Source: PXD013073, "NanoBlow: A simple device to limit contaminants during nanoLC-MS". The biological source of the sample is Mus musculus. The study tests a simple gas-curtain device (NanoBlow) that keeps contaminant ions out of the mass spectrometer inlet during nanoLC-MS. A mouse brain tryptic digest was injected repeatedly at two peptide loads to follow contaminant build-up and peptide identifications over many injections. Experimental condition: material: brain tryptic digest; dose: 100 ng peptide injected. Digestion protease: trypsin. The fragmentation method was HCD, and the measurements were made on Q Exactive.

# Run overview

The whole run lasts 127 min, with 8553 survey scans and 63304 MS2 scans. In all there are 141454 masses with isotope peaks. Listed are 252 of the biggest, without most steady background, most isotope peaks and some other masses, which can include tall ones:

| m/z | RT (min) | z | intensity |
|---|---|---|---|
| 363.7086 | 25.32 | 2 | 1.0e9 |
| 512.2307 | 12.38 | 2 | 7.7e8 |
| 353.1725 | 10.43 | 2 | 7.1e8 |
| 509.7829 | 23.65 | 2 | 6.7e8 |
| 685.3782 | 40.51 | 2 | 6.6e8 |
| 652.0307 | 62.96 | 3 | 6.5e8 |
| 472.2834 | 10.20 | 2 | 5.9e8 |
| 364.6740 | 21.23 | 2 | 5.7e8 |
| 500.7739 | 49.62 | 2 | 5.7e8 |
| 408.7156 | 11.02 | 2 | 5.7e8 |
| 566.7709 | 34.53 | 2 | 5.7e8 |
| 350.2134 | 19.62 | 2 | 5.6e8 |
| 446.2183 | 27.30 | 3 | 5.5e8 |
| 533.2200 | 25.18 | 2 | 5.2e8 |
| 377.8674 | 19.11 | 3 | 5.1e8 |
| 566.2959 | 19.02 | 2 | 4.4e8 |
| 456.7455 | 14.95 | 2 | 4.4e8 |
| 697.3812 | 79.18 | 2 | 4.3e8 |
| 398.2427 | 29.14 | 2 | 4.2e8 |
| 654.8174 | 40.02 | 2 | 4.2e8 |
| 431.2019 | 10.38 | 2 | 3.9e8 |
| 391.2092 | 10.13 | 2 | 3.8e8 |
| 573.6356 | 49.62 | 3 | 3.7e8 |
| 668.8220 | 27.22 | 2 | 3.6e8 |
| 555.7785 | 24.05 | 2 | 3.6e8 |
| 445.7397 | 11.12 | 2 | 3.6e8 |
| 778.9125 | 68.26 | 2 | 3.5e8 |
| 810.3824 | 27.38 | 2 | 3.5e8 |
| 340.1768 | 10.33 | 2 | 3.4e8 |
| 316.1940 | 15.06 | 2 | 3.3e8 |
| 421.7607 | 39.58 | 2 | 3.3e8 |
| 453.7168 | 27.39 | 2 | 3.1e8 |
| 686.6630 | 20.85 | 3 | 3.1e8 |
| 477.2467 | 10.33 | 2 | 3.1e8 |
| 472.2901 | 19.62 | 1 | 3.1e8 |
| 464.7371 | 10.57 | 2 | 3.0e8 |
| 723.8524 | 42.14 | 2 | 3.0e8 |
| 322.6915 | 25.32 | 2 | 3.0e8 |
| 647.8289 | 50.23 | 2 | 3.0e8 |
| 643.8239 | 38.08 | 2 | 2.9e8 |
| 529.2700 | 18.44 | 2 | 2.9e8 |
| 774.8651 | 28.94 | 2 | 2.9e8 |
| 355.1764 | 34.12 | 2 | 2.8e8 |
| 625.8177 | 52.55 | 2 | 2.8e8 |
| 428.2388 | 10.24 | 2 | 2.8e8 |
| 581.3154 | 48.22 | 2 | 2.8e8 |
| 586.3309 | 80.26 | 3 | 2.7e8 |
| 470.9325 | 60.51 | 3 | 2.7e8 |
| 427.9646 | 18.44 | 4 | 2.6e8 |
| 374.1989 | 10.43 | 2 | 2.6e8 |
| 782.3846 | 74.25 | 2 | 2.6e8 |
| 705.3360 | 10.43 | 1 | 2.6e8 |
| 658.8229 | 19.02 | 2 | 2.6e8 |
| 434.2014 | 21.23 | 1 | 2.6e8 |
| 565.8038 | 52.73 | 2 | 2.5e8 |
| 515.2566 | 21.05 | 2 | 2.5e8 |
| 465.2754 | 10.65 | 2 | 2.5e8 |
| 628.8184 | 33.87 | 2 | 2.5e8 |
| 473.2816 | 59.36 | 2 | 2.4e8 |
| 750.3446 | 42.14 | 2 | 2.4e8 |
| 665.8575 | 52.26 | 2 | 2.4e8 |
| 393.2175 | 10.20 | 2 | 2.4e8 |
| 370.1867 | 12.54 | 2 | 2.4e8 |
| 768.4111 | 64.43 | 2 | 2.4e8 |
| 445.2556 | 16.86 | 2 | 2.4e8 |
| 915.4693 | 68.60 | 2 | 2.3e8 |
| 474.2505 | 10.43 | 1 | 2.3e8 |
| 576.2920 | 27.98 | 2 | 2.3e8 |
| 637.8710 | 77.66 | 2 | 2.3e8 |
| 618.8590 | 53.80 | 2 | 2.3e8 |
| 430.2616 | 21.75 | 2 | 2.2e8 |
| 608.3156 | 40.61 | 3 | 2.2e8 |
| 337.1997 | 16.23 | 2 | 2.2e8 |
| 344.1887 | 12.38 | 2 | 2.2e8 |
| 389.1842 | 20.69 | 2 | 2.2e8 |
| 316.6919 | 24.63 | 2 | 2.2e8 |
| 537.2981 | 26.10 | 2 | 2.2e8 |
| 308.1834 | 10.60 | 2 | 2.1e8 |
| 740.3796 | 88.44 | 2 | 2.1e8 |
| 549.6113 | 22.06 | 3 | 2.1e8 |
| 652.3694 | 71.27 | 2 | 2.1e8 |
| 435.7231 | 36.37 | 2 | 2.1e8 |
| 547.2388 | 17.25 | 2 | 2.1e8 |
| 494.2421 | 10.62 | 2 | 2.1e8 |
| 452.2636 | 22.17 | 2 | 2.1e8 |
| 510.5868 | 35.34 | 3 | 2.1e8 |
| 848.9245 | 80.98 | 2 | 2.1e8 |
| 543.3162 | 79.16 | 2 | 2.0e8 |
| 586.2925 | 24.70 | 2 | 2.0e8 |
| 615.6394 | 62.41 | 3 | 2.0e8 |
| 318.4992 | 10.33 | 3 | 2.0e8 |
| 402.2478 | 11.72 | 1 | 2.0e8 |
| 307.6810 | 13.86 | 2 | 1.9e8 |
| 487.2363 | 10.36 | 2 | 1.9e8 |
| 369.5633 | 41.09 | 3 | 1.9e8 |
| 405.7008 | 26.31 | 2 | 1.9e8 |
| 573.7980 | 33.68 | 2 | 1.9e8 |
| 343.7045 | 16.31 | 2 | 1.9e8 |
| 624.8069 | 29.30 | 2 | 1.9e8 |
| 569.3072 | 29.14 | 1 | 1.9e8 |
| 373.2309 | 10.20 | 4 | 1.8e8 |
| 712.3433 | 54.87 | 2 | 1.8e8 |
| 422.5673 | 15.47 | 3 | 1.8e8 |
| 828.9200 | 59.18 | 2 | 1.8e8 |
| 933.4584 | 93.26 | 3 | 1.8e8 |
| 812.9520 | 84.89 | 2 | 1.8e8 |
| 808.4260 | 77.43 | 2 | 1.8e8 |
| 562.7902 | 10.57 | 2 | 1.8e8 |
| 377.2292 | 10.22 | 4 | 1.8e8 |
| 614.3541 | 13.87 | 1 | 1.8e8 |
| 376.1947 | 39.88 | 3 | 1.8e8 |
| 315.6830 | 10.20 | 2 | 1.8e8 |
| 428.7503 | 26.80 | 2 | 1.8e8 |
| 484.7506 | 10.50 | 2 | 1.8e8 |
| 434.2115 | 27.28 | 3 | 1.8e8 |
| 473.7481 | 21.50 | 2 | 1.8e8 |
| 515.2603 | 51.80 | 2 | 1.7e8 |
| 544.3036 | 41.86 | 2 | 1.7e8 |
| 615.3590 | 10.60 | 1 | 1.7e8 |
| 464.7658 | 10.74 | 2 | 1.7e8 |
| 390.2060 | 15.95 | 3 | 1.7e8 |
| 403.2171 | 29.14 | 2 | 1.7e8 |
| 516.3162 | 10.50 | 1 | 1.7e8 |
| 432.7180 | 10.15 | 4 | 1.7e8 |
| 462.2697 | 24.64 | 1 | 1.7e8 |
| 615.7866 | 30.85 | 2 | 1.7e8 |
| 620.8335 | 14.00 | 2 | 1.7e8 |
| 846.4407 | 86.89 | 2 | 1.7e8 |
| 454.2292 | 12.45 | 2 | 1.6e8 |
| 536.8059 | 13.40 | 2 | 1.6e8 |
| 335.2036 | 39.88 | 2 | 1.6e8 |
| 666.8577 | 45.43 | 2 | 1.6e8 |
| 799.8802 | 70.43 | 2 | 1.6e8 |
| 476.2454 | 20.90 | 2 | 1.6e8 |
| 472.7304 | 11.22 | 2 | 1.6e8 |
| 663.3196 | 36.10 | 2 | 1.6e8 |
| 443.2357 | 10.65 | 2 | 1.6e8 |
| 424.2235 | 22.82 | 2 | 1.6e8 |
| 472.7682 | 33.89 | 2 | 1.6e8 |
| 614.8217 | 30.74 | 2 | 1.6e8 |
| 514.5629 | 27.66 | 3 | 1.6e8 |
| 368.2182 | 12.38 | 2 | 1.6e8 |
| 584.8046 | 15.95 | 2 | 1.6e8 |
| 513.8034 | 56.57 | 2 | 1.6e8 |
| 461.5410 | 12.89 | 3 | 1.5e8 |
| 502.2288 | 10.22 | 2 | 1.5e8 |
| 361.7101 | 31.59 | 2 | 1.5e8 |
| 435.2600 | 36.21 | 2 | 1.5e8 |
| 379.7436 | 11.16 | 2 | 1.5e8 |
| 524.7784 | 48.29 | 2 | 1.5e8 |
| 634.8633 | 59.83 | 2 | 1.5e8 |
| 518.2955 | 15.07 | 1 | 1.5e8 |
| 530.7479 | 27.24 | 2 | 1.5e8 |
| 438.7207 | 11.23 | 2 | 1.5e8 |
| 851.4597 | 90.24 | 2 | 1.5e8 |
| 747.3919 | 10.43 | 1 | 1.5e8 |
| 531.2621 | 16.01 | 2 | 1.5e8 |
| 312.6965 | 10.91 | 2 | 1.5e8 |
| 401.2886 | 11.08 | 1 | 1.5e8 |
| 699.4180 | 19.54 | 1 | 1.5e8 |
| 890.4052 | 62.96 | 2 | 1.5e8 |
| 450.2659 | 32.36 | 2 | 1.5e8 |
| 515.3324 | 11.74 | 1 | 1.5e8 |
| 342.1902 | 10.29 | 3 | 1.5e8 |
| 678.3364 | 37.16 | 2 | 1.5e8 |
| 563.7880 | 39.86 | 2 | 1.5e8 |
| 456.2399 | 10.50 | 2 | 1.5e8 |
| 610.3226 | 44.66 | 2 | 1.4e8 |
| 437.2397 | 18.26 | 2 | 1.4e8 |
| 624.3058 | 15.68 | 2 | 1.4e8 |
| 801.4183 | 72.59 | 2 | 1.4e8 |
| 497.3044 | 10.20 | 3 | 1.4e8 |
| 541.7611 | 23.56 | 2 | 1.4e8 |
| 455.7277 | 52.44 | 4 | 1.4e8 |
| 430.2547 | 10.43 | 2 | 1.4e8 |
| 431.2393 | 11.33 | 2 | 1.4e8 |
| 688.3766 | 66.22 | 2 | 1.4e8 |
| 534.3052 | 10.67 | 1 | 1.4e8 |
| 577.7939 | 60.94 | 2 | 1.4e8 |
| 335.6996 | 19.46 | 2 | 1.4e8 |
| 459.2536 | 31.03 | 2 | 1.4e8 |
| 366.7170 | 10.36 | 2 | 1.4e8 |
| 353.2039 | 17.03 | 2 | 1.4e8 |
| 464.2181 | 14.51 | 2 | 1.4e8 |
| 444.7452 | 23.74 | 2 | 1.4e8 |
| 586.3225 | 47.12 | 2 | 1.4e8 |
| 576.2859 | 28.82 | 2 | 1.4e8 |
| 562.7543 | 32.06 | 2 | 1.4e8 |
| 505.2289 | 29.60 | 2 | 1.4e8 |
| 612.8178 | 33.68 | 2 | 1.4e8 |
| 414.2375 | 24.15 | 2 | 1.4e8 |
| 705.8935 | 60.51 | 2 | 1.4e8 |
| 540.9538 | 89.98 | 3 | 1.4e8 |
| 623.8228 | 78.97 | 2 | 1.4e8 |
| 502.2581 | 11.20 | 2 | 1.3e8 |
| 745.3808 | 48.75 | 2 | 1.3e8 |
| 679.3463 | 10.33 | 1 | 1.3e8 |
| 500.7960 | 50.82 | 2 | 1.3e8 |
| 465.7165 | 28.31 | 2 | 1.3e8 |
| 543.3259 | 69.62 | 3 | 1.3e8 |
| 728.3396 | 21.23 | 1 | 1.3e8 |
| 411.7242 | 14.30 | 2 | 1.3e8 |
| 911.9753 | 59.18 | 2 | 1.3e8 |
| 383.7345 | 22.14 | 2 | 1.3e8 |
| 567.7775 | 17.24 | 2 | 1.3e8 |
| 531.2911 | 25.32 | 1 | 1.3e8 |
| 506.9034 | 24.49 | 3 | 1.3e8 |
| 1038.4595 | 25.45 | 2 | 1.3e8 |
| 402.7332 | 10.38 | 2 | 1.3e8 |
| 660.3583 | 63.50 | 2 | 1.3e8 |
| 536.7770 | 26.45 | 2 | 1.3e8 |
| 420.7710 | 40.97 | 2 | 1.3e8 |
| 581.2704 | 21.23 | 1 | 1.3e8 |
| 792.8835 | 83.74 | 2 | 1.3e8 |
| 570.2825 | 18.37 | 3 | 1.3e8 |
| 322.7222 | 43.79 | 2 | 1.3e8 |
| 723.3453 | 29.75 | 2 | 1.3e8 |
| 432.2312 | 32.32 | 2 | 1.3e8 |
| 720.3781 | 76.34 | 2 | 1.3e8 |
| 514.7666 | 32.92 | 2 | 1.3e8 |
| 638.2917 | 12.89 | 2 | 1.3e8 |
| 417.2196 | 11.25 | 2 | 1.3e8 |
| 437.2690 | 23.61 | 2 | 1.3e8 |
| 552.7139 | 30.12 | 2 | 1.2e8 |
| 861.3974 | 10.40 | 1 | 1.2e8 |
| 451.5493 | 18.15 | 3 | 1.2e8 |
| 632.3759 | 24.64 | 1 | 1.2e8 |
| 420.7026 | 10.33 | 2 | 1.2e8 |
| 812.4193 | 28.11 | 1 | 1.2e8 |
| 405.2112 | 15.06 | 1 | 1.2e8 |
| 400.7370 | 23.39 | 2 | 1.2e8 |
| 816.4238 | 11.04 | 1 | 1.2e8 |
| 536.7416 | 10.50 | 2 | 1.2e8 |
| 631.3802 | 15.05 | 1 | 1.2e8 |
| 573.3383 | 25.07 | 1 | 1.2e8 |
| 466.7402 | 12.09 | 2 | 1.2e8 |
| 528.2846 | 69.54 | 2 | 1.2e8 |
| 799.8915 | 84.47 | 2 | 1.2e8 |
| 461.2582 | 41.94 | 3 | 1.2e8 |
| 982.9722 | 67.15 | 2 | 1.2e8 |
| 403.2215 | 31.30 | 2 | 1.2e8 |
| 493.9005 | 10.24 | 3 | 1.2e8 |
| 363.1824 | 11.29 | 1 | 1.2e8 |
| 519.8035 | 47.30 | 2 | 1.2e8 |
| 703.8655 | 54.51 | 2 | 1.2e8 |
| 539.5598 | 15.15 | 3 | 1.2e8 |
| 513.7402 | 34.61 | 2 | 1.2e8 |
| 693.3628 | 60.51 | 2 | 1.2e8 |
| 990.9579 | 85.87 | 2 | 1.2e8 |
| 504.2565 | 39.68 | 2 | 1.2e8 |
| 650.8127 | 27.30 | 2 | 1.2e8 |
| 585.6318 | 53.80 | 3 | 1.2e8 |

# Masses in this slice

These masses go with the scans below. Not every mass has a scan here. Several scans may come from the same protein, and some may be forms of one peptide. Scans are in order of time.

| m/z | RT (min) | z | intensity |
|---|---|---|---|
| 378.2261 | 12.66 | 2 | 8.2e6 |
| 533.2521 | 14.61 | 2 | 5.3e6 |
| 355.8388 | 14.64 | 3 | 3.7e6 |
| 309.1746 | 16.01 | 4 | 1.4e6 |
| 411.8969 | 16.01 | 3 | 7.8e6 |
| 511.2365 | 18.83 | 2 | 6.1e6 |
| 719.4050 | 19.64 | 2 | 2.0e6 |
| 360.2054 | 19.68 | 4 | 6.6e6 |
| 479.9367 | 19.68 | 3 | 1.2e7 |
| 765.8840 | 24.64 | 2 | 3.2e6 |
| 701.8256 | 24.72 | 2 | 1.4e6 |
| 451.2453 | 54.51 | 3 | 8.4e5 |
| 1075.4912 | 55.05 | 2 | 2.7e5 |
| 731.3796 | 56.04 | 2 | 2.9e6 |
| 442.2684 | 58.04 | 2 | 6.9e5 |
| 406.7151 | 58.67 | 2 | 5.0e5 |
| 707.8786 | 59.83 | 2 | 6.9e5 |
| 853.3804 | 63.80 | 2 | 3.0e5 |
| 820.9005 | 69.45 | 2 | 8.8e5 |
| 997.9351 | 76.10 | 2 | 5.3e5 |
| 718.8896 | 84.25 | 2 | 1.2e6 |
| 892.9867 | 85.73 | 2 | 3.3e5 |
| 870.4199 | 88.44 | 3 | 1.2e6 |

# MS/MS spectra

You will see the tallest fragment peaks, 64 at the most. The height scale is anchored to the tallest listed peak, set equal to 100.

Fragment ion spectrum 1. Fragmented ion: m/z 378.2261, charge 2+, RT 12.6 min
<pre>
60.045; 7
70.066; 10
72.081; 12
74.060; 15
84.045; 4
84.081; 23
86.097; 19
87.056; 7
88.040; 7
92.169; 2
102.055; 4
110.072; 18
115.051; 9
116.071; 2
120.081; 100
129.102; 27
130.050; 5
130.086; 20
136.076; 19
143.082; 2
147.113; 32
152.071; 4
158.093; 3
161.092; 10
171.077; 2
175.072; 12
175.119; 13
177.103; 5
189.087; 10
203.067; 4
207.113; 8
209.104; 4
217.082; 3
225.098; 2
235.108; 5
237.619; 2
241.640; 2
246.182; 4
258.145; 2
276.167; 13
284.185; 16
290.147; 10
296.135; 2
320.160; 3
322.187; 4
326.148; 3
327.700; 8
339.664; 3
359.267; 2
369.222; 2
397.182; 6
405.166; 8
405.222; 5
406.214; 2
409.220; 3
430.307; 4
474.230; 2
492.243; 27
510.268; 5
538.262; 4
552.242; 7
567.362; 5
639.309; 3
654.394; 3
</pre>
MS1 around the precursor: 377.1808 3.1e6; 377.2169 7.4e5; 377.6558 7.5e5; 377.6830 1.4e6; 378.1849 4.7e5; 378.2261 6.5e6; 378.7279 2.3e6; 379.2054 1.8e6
Candidates, best first:
1. TSHAIVK 0.99
Fragment ions: 147.11 y1; 246.18 y2; 359.27 y3; 430.31 y4; 567.36 y5; 284.19 y5++; 654.39 y6; 327.70 y6++; 189.09 b2; 326.15 b3; 397.18 b4; 510.27 b5; 129.10 y1-H2O; 130.09 y1-NH3; 171.08 b2-H2O; 74.06 a1; 161.09 a2; 369.22 parent-H2O++; 296.14 int(SHA); 322.19 int(HAI); 409.22 int(SHAI); 60.05 imm. S; 72.08 imm. V; 84.08 imm. K-NH3; 86.10 imm. L/I; 110.07 imm. H

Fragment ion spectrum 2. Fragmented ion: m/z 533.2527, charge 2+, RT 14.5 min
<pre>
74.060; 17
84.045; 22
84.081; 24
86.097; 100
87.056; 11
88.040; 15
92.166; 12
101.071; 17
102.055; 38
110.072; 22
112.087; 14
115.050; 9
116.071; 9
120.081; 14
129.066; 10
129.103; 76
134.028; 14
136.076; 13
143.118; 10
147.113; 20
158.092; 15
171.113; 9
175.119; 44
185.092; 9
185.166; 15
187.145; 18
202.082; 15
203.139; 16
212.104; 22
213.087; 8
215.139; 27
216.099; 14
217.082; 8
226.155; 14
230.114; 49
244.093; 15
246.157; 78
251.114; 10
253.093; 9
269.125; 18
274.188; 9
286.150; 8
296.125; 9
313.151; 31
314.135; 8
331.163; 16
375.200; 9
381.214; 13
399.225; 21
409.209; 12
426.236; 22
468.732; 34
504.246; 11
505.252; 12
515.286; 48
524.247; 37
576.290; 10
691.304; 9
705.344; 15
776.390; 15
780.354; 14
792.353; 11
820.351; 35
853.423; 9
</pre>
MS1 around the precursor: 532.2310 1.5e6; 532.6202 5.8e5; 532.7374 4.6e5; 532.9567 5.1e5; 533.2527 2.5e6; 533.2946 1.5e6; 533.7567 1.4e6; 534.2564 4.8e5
Candidates, best first:
1. ERFEEEAR 0.99
Fragment ions: 175.12 y1; 246.16 y2; 375.20 y3; 504.25 y4; 780.35 y6; 468.73 y7++; 286.15 b2; 691.30 b5; 820.35 b6; 158.09 y1-NH3; 269.13 b2-NH3; 102.06 a1; 792.35 a6; 524.25 parent-H2O++; 84.05 imm. E-H2O; 112.09 imm. R-NH3; 120.08 imm. F

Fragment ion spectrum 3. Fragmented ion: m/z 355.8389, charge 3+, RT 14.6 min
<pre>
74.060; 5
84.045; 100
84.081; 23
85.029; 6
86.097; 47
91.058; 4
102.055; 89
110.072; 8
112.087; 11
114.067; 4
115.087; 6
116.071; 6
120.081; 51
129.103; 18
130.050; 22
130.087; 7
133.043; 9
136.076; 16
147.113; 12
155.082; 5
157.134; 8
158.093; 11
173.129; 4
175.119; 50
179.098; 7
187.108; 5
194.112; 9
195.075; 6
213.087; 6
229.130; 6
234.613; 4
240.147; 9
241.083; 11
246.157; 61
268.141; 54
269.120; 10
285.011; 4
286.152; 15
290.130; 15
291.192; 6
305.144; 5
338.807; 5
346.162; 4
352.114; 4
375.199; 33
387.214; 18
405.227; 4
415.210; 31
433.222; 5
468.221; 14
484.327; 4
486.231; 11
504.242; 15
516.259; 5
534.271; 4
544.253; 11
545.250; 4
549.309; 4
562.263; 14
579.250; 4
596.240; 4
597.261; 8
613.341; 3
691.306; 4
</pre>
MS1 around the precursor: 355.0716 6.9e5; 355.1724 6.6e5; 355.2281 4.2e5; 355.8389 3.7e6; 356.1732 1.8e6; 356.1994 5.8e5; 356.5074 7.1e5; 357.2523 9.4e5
The same neutral mass as scan 2, in a different charge state and at about the same time. The peaks in common include scan 2's b2, b5, y1, y2, y3 and y4.
Candidates, best first:
1. ERFEEEAR 0.99
Fragment ions: 175.12 y1; 246.16 y2; 375.20 y3; 504.24 y4; 286.15 b2; 433.22 b3; 562.26 b4; 691.31 b5; 158.09 y1-NH3; 229.13 y2-NH3; 179.10 y3-H2O++; 486.23 y4-H2O; 268.14 b2-H2O; 415.21 b3-H2O; 544.25 b4-H2O; 102.06 a1; 405.23 a3; 534.27 a4; 84.05 imm. E-H2O; 112.09 imm. R-NH3; 120.08 imm. F

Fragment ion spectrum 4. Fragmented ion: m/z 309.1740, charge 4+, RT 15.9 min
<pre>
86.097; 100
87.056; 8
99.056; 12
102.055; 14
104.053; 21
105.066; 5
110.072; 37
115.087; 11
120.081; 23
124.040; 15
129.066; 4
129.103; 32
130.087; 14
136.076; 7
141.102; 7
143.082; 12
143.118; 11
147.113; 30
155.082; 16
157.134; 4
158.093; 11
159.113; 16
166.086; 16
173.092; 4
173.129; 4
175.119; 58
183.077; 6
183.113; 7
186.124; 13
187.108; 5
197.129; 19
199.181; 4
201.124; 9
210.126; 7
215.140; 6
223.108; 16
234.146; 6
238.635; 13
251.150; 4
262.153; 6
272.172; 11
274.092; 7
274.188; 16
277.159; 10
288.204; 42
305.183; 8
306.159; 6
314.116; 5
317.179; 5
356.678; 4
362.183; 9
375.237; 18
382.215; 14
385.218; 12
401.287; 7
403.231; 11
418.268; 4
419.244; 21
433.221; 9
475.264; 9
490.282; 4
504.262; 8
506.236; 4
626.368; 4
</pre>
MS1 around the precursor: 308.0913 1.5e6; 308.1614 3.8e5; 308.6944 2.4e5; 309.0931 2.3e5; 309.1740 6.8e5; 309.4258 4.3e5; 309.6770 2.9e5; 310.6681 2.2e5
Candidates, best first:
1. NAVSVHHALASK 0.99
Fragment ions: 147.11 y1; 234.15 y2; 305.18 y3; 418.27 y4; 626.37 y6; 382.22 y7++; 475.26 y9++; 317.18 y9+++; 129.10 y1-H2O; 130.09 y1-NH3; 201.12 y4-NH3++; 87.06 a1; 158.09 a2; 86.10 imm. L/I; 110.07 imm. H

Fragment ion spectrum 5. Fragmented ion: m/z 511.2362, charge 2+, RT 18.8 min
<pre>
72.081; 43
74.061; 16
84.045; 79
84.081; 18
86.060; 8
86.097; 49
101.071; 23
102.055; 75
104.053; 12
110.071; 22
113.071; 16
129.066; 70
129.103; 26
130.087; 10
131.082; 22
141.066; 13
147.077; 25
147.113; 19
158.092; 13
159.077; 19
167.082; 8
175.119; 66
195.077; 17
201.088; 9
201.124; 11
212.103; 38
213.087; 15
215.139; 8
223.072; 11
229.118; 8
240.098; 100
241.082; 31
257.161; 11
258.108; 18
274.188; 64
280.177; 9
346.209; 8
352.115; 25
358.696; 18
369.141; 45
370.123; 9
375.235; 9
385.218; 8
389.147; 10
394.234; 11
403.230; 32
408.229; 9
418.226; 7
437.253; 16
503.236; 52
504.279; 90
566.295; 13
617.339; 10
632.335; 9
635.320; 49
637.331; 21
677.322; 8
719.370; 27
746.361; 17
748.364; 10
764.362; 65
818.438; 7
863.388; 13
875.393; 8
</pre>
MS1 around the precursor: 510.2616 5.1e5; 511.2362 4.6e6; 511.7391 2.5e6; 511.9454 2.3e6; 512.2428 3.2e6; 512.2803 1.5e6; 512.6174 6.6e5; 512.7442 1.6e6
Candidates, best first:
1. EQEMTEVR 0.99
Fragment ions: 175.12 y1; 274.19 y2; 403.23 y3; 504.28 y4; 635.32 y5; 764.36 y6; 258.11 b2; 158.09 y1-NH3; 257.16 y2-NH3; 385.22 y3-H2O; 875.39 y7-NH3; 240.10 b2-H2O; 241.08 b2-NH3; 369.14 b3-H2O; 370.12 b3-NH3; 102.06 a1; 201.12 int(EV-CO); 229.12 int(EV); 389.15 int(QEM); 72.08 imm. V; 74.06 imm. T; 84.05 imm. E-H2O; 101.07 imm. Q; 104.05 imm. M

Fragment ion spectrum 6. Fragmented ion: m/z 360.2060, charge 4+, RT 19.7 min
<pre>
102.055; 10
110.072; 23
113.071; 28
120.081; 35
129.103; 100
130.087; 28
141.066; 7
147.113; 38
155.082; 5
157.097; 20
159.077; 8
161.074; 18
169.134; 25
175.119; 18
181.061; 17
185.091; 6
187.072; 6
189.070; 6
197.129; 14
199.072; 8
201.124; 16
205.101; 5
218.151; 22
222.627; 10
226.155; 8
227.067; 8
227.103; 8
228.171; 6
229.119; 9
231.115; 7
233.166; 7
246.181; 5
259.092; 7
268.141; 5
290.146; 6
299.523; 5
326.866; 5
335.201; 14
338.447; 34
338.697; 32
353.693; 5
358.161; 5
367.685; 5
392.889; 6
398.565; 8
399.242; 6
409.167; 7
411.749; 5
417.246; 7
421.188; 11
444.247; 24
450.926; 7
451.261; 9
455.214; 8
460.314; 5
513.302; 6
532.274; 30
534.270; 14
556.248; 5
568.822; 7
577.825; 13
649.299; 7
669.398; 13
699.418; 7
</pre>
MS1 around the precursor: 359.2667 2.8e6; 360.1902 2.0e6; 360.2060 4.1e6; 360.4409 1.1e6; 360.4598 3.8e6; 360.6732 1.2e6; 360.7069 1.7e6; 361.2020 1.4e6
Candidates, best first:
1. SPVEEVKPKPEAK 0.99
Fragment ions: 147.11 y1; 218.15 y2; 444.25 y4; 222.63 y4++; 669.40 y6; 335.20 y6++; 299.52 y8+++; 513.30 y9++; 577.83 y10++; 450.93 y12+++; 338.45 y12++++; 185.09 b2; 129.10 y1-H2O; 130.09 y1-NH3; 201.12 y2-NH3; 568.82 y10-H2O++; 157.10 a2; 358.16 int(VEE); 455.21 int(PVEE); 102.06 imm. E; 338.70 y12++++ isotope; 451.26 y12+++ isotope

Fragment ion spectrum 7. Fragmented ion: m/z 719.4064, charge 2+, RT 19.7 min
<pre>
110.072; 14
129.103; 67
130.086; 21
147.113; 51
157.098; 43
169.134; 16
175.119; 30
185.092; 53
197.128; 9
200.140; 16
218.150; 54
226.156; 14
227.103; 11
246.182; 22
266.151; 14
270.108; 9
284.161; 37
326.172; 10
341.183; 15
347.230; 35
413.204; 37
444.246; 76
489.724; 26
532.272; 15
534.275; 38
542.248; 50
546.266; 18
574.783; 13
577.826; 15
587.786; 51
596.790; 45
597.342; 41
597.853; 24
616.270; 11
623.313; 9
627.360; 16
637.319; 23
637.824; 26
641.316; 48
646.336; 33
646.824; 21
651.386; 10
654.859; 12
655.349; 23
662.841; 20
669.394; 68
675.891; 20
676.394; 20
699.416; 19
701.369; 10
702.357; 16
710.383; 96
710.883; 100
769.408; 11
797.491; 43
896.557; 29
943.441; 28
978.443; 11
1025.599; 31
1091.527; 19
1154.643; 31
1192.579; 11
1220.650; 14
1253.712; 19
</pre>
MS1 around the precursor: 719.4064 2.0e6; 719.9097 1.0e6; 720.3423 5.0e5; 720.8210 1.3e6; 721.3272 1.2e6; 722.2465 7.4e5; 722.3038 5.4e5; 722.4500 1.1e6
The same neutral mass as scan 6, at another charge and at about the same time. Shared peaks include that scan's b2, y1, y2, y4, y6 and y10++.
Candidates, best first:
1. SPVEEVKPKPEAK 0.99
Fragment ions: 147.11 y1; 218.15 y2; 444.25 y4; 669.39 y6; 797.49 y7; 896.56 y8; 1025.60 y9; 1154.64 y10; 577.83 y10++; 1253.71 y11; 627.36 y11++; 675.89 y12++; 185.09 b2; 284.16 b3; 413.20 b4; 542.25 b5; 641.32 b6; 769.41 b7; 1220.65 b11; 129.10 y1-H2O; 130.09 y1-NH3; 200.14 y2-H2O; 651.39 y6-H2O; 266.15 b3-H2O; 157.10 a2; 710.88 parent-NH3++; 169.13 int(PV-CO); 197.13 int(PV); 226.16 int(KP); 227.10 int(PE); 326.17 int(PVE); 676.39 y12++ isotope

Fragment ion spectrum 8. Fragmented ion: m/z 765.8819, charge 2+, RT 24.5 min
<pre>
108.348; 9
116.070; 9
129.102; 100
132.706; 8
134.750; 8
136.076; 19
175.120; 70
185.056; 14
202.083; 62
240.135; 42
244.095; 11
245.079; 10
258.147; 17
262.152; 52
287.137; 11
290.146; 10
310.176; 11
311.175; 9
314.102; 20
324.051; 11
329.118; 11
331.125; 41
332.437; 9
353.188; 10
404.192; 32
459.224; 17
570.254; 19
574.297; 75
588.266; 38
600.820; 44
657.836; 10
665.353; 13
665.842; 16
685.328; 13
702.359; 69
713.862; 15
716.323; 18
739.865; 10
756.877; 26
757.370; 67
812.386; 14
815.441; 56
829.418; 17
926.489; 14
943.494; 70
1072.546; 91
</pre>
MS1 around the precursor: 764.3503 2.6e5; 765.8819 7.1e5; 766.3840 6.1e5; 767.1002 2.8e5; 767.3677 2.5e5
Candidates, best first:
1. SNEKEQLQGLNDR 0.99
Fragment ions: 175.12 y1; 290.15 y2; 404.19 y3; 574.30 y5; 702.36 y6; 815.44 y7; 943.49 y8; 1072.55 y9; 600.82 y10++; 665.35 y11++; 202.08 b2; 331.13 b3; 459.22 b4; 588.27 b5; 716.32 b6; 829.42 b7; 685.33 y6-NH3; 926.49 y8-NH3; 713.86 y12-NH3++; 185.06 b2-NH3; 314.10 b3-NH3; 570.25 b5-H2O; 812.39 b7-NH3; 756.88 parent-H2O++; 757.37 parent-NH3++; 240.14 int(EK-H2O); 244.10 int(NE); 258.15 int(EK)

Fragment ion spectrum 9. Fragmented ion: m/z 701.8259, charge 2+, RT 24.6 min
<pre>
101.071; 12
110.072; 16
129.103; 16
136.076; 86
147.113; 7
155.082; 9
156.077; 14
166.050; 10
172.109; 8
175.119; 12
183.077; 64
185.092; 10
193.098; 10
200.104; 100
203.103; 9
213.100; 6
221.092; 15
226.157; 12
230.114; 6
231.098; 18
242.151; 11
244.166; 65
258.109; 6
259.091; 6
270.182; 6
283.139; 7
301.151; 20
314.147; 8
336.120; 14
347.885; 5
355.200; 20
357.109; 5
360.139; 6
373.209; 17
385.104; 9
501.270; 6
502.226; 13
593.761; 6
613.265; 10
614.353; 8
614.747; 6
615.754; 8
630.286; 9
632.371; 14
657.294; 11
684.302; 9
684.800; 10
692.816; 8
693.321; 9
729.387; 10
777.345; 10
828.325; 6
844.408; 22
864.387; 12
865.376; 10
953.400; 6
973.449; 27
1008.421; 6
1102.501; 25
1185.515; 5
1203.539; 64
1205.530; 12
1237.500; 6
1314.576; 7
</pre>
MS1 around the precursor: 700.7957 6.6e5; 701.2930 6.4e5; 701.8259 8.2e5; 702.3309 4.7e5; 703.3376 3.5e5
Candidates, best first:
1. AQTEEDDLQEPK 0.99
Fragment ions: 147.11 y1; 244.17 y2; 373.21 y3; 501.27 y4; 614.35 y5; 729.39 y6; 844.41 y7; 973.45 y8; 1102.50 y9; 1203.54 y10; 200.10 b2; 301.15 b3; 129.10 y1-H2O; 226.16 y2-H2O; 355.20 y3-H2O; 593.76 y10-NH3++; 1314.58 y11-NH3; 657.29 y11-H2O++; 183.08 b2-NH3; 283.14 b3-H2O; 172.11 a2; 692.82 parent-H2O++; 203.10 int(TE-CO); 230.11 int(QT); 231.10 int(TE); 242.15 int(LQ); 258.11 int(QE); 259.09 int(EE); 360.14 int(TEE); 101.07 imm. Q; 693.32 parent-H2O++ isotope

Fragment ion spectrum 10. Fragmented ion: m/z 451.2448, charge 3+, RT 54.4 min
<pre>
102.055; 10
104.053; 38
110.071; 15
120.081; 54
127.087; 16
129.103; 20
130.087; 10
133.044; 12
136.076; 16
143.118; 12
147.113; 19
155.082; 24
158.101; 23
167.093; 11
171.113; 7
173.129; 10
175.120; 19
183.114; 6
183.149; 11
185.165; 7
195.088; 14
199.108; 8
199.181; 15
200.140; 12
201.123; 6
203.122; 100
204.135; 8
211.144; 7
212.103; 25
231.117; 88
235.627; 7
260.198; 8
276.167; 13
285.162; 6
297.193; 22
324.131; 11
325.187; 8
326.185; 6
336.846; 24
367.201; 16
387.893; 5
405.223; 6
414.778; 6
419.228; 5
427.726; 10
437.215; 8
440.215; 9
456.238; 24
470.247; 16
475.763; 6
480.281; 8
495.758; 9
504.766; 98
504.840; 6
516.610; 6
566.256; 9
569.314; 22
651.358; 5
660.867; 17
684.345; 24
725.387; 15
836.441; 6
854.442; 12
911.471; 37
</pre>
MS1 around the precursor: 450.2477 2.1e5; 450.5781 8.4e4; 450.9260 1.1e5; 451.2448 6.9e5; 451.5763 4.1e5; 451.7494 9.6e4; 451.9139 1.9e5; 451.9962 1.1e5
Candidates, best first: unassigned

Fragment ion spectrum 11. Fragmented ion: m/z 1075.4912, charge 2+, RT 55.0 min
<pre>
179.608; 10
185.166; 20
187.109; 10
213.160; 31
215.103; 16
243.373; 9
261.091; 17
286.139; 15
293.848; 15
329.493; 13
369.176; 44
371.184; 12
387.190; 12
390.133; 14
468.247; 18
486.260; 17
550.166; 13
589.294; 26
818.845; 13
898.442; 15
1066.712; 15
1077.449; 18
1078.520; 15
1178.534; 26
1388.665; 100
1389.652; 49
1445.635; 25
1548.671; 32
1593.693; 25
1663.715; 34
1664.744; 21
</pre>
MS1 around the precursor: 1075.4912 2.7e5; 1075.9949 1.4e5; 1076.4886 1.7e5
Candidates, best first:
1. LVMEEC(cam)PLTC(cam)EAQANDAAK 0.90
Fragment ions: 589.29 y6; 1077.45 y10; 1178.53 y11; 1388.67 y13; 1548.67 y14; 213.16 b2; 387.19 y4-NH3; 185.17 a2; 390.13 int(MEE); 550.17 int(MEEC(cam))

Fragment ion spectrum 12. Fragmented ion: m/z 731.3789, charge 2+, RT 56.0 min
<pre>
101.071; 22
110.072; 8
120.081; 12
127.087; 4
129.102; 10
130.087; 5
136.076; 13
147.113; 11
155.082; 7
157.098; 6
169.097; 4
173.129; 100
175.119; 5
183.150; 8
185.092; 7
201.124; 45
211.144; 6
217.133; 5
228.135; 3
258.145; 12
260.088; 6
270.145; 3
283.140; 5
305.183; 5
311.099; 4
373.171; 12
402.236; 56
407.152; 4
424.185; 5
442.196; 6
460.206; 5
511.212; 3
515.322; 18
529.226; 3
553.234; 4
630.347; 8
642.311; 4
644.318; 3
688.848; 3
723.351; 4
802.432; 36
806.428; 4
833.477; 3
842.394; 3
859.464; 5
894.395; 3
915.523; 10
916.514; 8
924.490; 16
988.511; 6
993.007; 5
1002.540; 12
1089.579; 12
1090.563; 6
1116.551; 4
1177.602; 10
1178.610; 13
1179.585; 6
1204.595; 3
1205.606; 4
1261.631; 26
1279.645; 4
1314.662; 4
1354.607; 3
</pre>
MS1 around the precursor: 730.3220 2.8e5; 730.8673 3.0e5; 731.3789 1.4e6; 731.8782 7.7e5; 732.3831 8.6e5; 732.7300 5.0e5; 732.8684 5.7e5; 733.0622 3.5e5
Candidates, best first:
1. SLGDSSLATDLPSAK 0.99
Fragment ions: 147.11 y1; 305.18 y3; 402.24 y4; 515.32 y5; 630.35 y6; 802.43 y8; 915.52 y9; 1002.54 y10; 1089.58 y11; 1204.60 y12; 1261.63 y13; 201.12 b2; 258.15 b3; 373.17 b4; 460.21 b5; 129.10 y1-H2O; 130.09 y1-NH3; 442.20 b5-H2O; 529.23 b6-H2O; 642.31 b7-H2O; 173.13 a2; 157.10 int(PS-CO); 183.15 int(LP-CO); 185.09 int(PS); 211.14 int(LP); 260.09 int(GDS); 1205.61 y12 isotope

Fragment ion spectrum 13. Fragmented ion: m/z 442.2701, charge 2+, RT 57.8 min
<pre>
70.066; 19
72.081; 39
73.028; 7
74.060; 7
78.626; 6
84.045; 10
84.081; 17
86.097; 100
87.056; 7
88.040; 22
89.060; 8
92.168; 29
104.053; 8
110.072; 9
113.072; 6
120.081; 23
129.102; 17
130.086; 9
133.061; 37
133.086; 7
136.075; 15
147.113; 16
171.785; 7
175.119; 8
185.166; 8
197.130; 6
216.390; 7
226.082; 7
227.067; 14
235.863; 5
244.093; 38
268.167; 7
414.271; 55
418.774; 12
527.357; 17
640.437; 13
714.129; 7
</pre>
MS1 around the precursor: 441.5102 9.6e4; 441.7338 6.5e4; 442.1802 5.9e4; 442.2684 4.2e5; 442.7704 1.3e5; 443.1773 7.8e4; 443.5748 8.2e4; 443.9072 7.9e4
Candidates, best first:
1. DQLIPGLK 0.99
Fragment ions: 147.11 y1; 414.27 y4; 527.36 y5; 640.44 y6; 244.09 b2; 129.10 y1-H2O; 130.09 y1-NH3; 226.08 b2-H2O; 227.07 b2-NH3; 88.04 a1; 268.17 int(IPG); 70.07 imm. P; 84.05 imm. Q-NH3; 84.08 imm. K-NH3; 86.10 imm. L/I

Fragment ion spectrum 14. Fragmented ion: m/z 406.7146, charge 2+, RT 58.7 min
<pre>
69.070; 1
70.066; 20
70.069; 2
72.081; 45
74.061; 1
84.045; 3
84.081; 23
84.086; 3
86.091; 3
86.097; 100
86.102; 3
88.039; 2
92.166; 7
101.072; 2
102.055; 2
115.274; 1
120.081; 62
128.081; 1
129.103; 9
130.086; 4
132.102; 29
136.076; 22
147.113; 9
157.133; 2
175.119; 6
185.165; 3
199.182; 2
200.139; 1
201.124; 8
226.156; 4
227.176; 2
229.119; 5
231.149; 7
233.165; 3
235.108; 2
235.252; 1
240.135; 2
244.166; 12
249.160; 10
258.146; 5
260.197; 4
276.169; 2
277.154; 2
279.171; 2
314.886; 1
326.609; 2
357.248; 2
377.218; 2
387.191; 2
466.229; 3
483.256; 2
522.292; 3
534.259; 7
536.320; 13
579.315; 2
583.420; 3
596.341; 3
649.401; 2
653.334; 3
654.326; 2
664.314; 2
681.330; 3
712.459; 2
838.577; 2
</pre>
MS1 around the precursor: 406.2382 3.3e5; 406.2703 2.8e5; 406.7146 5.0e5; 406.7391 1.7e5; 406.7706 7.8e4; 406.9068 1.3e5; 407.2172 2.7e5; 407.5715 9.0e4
Candidates, best first:
1. SLEGFFI 0.45
Fragment ions: 132.10 y1; 279.17 y2; 483.26 y4; 201.12 b2; 387.19 b4; 534.26 b5; 681.33 b6; 653.33 a6; 84.05 imm. E-H2O; 86.10 imm. L/I; 102.06 imm. E; 120.08 imm. F

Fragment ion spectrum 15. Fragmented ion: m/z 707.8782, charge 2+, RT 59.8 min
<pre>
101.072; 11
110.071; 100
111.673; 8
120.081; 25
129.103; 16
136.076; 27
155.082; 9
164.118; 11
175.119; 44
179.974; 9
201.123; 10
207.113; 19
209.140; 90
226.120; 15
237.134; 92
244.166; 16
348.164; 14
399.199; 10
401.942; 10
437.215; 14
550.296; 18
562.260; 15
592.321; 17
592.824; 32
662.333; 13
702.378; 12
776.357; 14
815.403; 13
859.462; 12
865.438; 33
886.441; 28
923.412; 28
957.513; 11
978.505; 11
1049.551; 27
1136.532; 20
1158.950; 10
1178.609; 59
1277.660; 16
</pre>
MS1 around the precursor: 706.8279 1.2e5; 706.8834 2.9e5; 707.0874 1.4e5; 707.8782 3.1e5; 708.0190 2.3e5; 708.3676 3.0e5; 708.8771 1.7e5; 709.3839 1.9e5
Candidates, best first:
1. HVEAIYIDIADR 0.99
Fragment ions: 175.12 y1; 702.38 y6; 865.44 y7; 1049.55 y9; 1178.61 y10; 1277.66 y11; 237.13 b2; 437.22 b4; 550.30 b5; 348.16 b3-H2O; 209.14 a2; 110.07 imm. H; 136.08 imm. Y

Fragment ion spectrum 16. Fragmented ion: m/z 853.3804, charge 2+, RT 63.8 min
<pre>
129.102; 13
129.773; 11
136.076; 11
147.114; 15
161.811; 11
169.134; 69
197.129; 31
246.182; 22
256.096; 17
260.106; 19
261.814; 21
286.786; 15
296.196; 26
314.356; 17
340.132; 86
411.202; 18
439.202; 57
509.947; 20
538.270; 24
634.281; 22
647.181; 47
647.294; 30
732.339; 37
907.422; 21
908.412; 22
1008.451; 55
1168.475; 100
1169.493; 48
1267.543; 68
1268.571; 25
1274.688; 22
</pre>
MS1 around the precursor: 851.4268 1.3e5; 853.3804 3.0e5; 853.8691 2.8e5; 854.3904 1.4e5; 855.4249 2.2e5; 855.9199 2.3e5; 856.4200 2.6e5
Candidates, best first:
1. C(pyrocam)VPVVC(cam)DSSQESEVK 0.75
Fragment ions: 147.11 y1; 246.18 y2; 1008.45 y9; 1168.48 y10; 1267.54 y11; 634.28 y11++; 732.34 y13++; 340.13 b3; 439.20 b4; 538.27 b5; 129.10 y1-H2O; 169.13 int(VP-CO); 197.13 int(VP); 260.11 int(VC(cam)); 296.20 int(VPV)

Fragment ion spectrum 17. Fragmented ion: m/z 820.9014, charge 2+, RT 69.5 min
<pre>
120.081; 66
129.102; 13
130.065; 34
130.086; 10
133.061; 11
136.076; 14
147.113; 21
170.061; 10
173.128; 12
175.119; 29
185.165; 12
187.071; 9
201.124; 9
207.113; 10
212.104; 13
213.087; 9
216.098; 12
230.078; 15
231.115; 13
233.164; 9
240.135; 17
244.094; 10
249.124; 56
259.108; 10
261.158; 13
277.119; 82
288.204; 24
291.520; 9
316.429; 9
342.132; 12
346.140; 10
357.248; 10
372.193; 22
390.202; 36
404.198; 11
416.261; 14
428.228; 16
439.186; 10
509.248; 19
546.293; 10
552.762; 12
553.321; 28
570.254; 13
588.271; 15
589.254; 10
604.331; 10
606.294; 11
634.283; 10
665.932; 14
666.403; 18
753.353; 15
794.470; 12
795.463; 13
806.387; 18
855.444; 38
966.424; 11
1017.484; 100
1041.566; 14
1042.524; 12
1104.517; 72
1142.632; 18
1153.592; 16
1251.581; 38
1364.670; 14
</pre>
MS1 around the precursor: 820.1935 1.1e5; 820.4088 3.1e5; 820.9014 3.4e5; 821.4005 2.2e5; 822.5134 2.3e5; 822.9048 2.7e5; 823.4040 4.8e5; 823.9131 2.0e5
Candidates, best first:
1. EFLFSPNDSASDIAK 0.99
Fragment ions: 147.11 y1; 604.33 y6; 806.39 y8; 1017.48 y10; 509.25 y10++; 1104.52 y11; 552.76 y11++; 1251.58 y12; 1364.67 y13; 277.12 b2; 390.20 b3; 129.10 y1-H2O; 130.09 y1-NH3; 201.12 y2-NH3; 259.11 b2-H2O; 372.19 b3-H2O; 606.29 b5-H2O; 249.12 a2; 212.10 int(PN); 230.08 int(ND); 233.16 int(FL-CO); 261.16 int(FL); 120.08 imm. F

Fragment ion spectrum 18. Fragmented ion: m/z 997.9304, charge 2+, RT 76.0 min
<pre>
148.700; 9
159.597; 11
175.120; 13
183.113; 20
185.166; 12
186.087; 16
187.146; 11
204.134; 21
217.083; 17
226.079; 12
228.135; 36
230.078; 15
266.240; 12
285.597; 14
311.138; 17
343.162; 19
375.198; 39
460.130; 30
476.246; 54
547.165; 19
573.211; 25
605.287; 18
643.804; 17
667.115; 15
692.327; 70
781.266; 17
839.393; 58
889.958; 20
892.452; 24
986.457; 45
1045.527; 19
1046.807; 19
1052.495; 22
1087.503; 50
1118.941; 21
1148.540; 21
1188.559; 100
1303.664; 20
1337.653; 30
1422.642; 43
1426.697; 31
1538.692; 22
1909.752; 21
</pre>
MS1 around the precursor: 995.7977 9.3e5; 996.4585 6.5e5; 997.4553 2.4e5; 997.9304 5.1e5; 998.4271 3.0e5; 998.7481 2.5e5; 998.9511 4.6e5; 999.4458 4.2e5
Candidates, best first:
1. INDDDSFTTFFSETGNGK 0.90
Fragment ions: 204.13 y2; 375.20 y4; 476.25 y5; 605.29 y6; 692.33 y7; 839.39 y8; 986.46 y9; 1087.50 y10; 1188.56 y11; 1422.64 y13; 228.14 b2; 343.16 b3; 573.21 b5; 217.08 int(SE); 230.08 int(ND); 460.13 int(NDDD)

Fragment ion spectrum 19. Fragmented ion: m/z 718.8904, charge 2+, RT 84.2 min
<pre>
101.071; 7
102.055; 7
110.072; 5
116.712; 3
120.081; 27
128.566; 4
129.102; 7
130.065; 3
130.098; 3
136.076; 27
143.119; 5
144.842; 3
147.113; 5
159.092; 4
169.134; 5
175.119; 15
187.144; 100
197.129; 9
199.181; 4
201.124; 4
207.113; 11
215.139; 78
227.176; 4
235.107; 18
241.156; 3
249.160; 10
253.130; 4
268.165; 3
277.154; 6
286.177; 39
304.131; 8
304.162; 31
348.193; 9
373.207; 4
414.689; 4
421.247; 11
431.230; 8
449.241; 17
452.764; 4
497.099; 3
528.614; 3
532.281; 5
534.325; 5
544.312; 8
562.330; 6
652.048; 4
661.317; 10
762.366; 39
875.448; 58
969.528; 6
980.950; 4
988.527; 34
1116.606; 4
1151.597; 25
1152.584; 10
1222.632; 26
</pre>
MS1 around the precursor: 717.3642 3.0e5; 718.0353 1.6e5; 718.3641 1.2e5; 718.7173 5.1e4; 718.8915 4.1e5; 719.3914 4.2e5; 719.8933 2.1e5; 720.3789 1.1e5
Candidates, best first:
1. TLAYIITELDER 0.99
Fragment ions: 175.12 y1; 304.16 y2; 661.32 y5; 762.37 y6; 875.45 y7; 988.53 y8; 1151.60 y9; 1222.63 y10; 215.14 b2; 286.18 b3; 449.24 b4; 562.33 b5; 197.13 b2-H2O; 268.17 b3-H2O; 431.23 b4-H2O; 544.31 b5-H2O; 187.14 a2; 421.25 a4; 199.18 int(II-CO); 207.11 int(AY-CO); 227.18 int(II); 235.11 int(AY); 249.16 int(YI-CO); 277.15 int(YI); 348.19 int(LAY); 102.06 imm. E; 136.08 imm. Y

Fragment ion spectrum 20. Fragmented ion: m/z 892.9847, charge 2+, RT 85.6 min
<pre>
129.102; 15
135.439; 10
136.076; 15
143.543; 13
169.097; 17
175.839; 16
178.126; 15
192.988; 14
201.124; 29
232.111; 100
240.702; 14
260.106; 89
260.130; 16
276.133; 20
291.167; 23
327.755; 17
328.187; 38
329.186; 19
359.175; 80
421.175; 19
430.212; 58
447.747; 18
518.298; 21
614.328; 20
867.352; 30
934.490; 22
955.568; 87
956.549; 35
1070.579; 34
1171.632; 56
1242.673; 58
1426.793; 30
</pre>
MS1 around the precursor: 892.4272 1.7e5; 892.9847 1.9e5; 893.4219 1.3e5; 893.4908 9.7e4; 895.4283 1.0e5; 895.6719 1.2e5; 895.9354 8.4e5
Candidates, best first:
1. C(cam)VVALATDPNILNLSGK 0.99
Fragment ions: 291.17 y3; 518.30 y5; 955.57 y9; 1070.58 y10; 1171.63 y11; 1242.67 y12; 1426.79 y14; 260.11 b2; 359.18 b3; 430.21 b4; 614.33 b6; 129.10 y1-H2O; 232.11 a2; 201.12 int(LS)

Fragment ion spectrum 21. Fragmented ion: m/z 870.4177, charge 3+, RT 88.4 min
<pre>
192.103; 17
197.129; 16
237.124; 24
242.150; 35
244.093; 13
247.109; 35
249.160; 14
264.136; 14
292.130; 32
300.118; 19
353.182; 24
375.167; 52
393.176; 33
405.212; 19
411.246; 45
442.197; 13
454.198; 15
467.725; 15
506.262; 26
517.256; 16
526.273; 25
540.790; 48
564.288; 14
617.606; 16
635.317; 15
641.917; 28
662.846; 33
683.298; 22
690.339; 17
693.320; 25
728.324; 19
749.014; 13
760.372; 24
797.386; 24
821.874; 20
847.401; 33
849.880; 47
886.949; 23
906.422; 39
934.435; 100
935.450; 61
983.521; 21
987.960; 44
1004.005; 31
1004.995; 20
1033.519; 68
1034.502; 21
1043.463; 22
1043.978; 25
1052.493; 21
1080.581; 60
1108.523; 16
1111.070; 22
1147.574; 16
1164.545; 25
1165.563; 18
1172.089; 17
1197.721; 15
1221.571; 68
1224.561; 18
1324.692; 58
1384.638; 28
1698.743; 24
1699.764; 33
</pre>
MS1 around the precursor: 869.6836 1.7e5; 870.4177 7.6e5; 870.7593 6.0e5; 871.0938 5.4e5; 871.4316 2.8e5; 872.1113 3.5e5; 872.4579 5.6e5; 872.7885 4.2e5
Candidates, best first: not identified

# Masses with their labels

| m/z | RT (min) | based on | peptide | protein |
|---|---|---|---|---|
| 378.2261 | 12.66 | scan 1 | TSHAIVK | Nefm |
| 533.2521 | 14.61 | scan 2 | ERFEEEAR | Nefm |
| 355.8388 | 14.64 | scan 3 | ERFEEEAR | Nefm |
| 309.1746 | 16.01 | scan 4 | NAVSVHHALASK | Psd3 |
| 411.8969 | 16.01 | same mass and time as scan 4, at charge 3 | NAVSVHHALASK | Psd3 |
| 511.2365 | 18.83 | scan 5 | EQEMTEVR | Lmnb2 |
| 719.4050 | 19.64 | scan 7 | SPVEEVKPKPEAK | Nefm |
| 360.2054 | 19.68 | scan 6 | SPVEEVKPKPEAK | Nefm |
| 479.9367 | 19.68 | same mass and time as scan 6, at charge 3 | SPVEEVKPKPEAK | Nefm |
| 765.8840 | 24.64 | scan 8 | SNEKEQLQGLNDR | Nefm |
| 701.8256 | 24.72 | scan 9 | AQTEEDDLQEPK | Akap12 |
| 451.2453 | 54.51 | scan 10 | unknown | - |
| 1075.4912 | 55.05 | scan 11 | LVMEEC(cam)PLTC(cam)EAQANDAAK | Rftn2 |
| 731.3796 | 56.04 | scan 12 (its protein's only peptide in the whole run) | SLGDSSLATDLPSAK | Ank2 (or a close relative) (rests on one peptide) |
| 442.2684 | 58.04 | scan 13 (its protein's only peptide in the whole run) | DQLIPGLK | Pcbd2 (rests on one peptide) |
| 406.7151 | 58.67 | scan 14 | SLEGFFI (only a guess) | Rftn2, if the peptide is right |
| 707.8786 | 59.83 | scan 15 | HVEAIYIDIADR | Pitpna |
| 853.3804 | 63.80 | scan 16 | C(pyrocam)VPVVC(cam)DSSQESEVK (uncertain) | Dhrs1, if the peptide is right |
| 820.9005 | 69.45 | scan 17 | EFLFSPNDSASDIAK | Ubl3 |
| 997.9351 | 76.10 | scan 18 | INDDDSFTTFFSETGNGK | Tuba8 |
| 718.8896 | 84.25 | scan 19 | TLAYIITELDER | Atp6v1d |
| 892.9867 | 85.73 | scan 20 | C(cam)VVALATDPNILNLSGK | Dhrs1 |
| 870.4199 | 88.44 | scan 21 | unknown | - |

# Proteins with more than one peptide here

- Scans 1, 2, 3, 6, 7 and 8: 4 peptides of Neurofilament medium polypeptide (Nefm, P08553). These scans cover residues 97-109, 185-192, 610-622 and 836-842 of its 848 residues.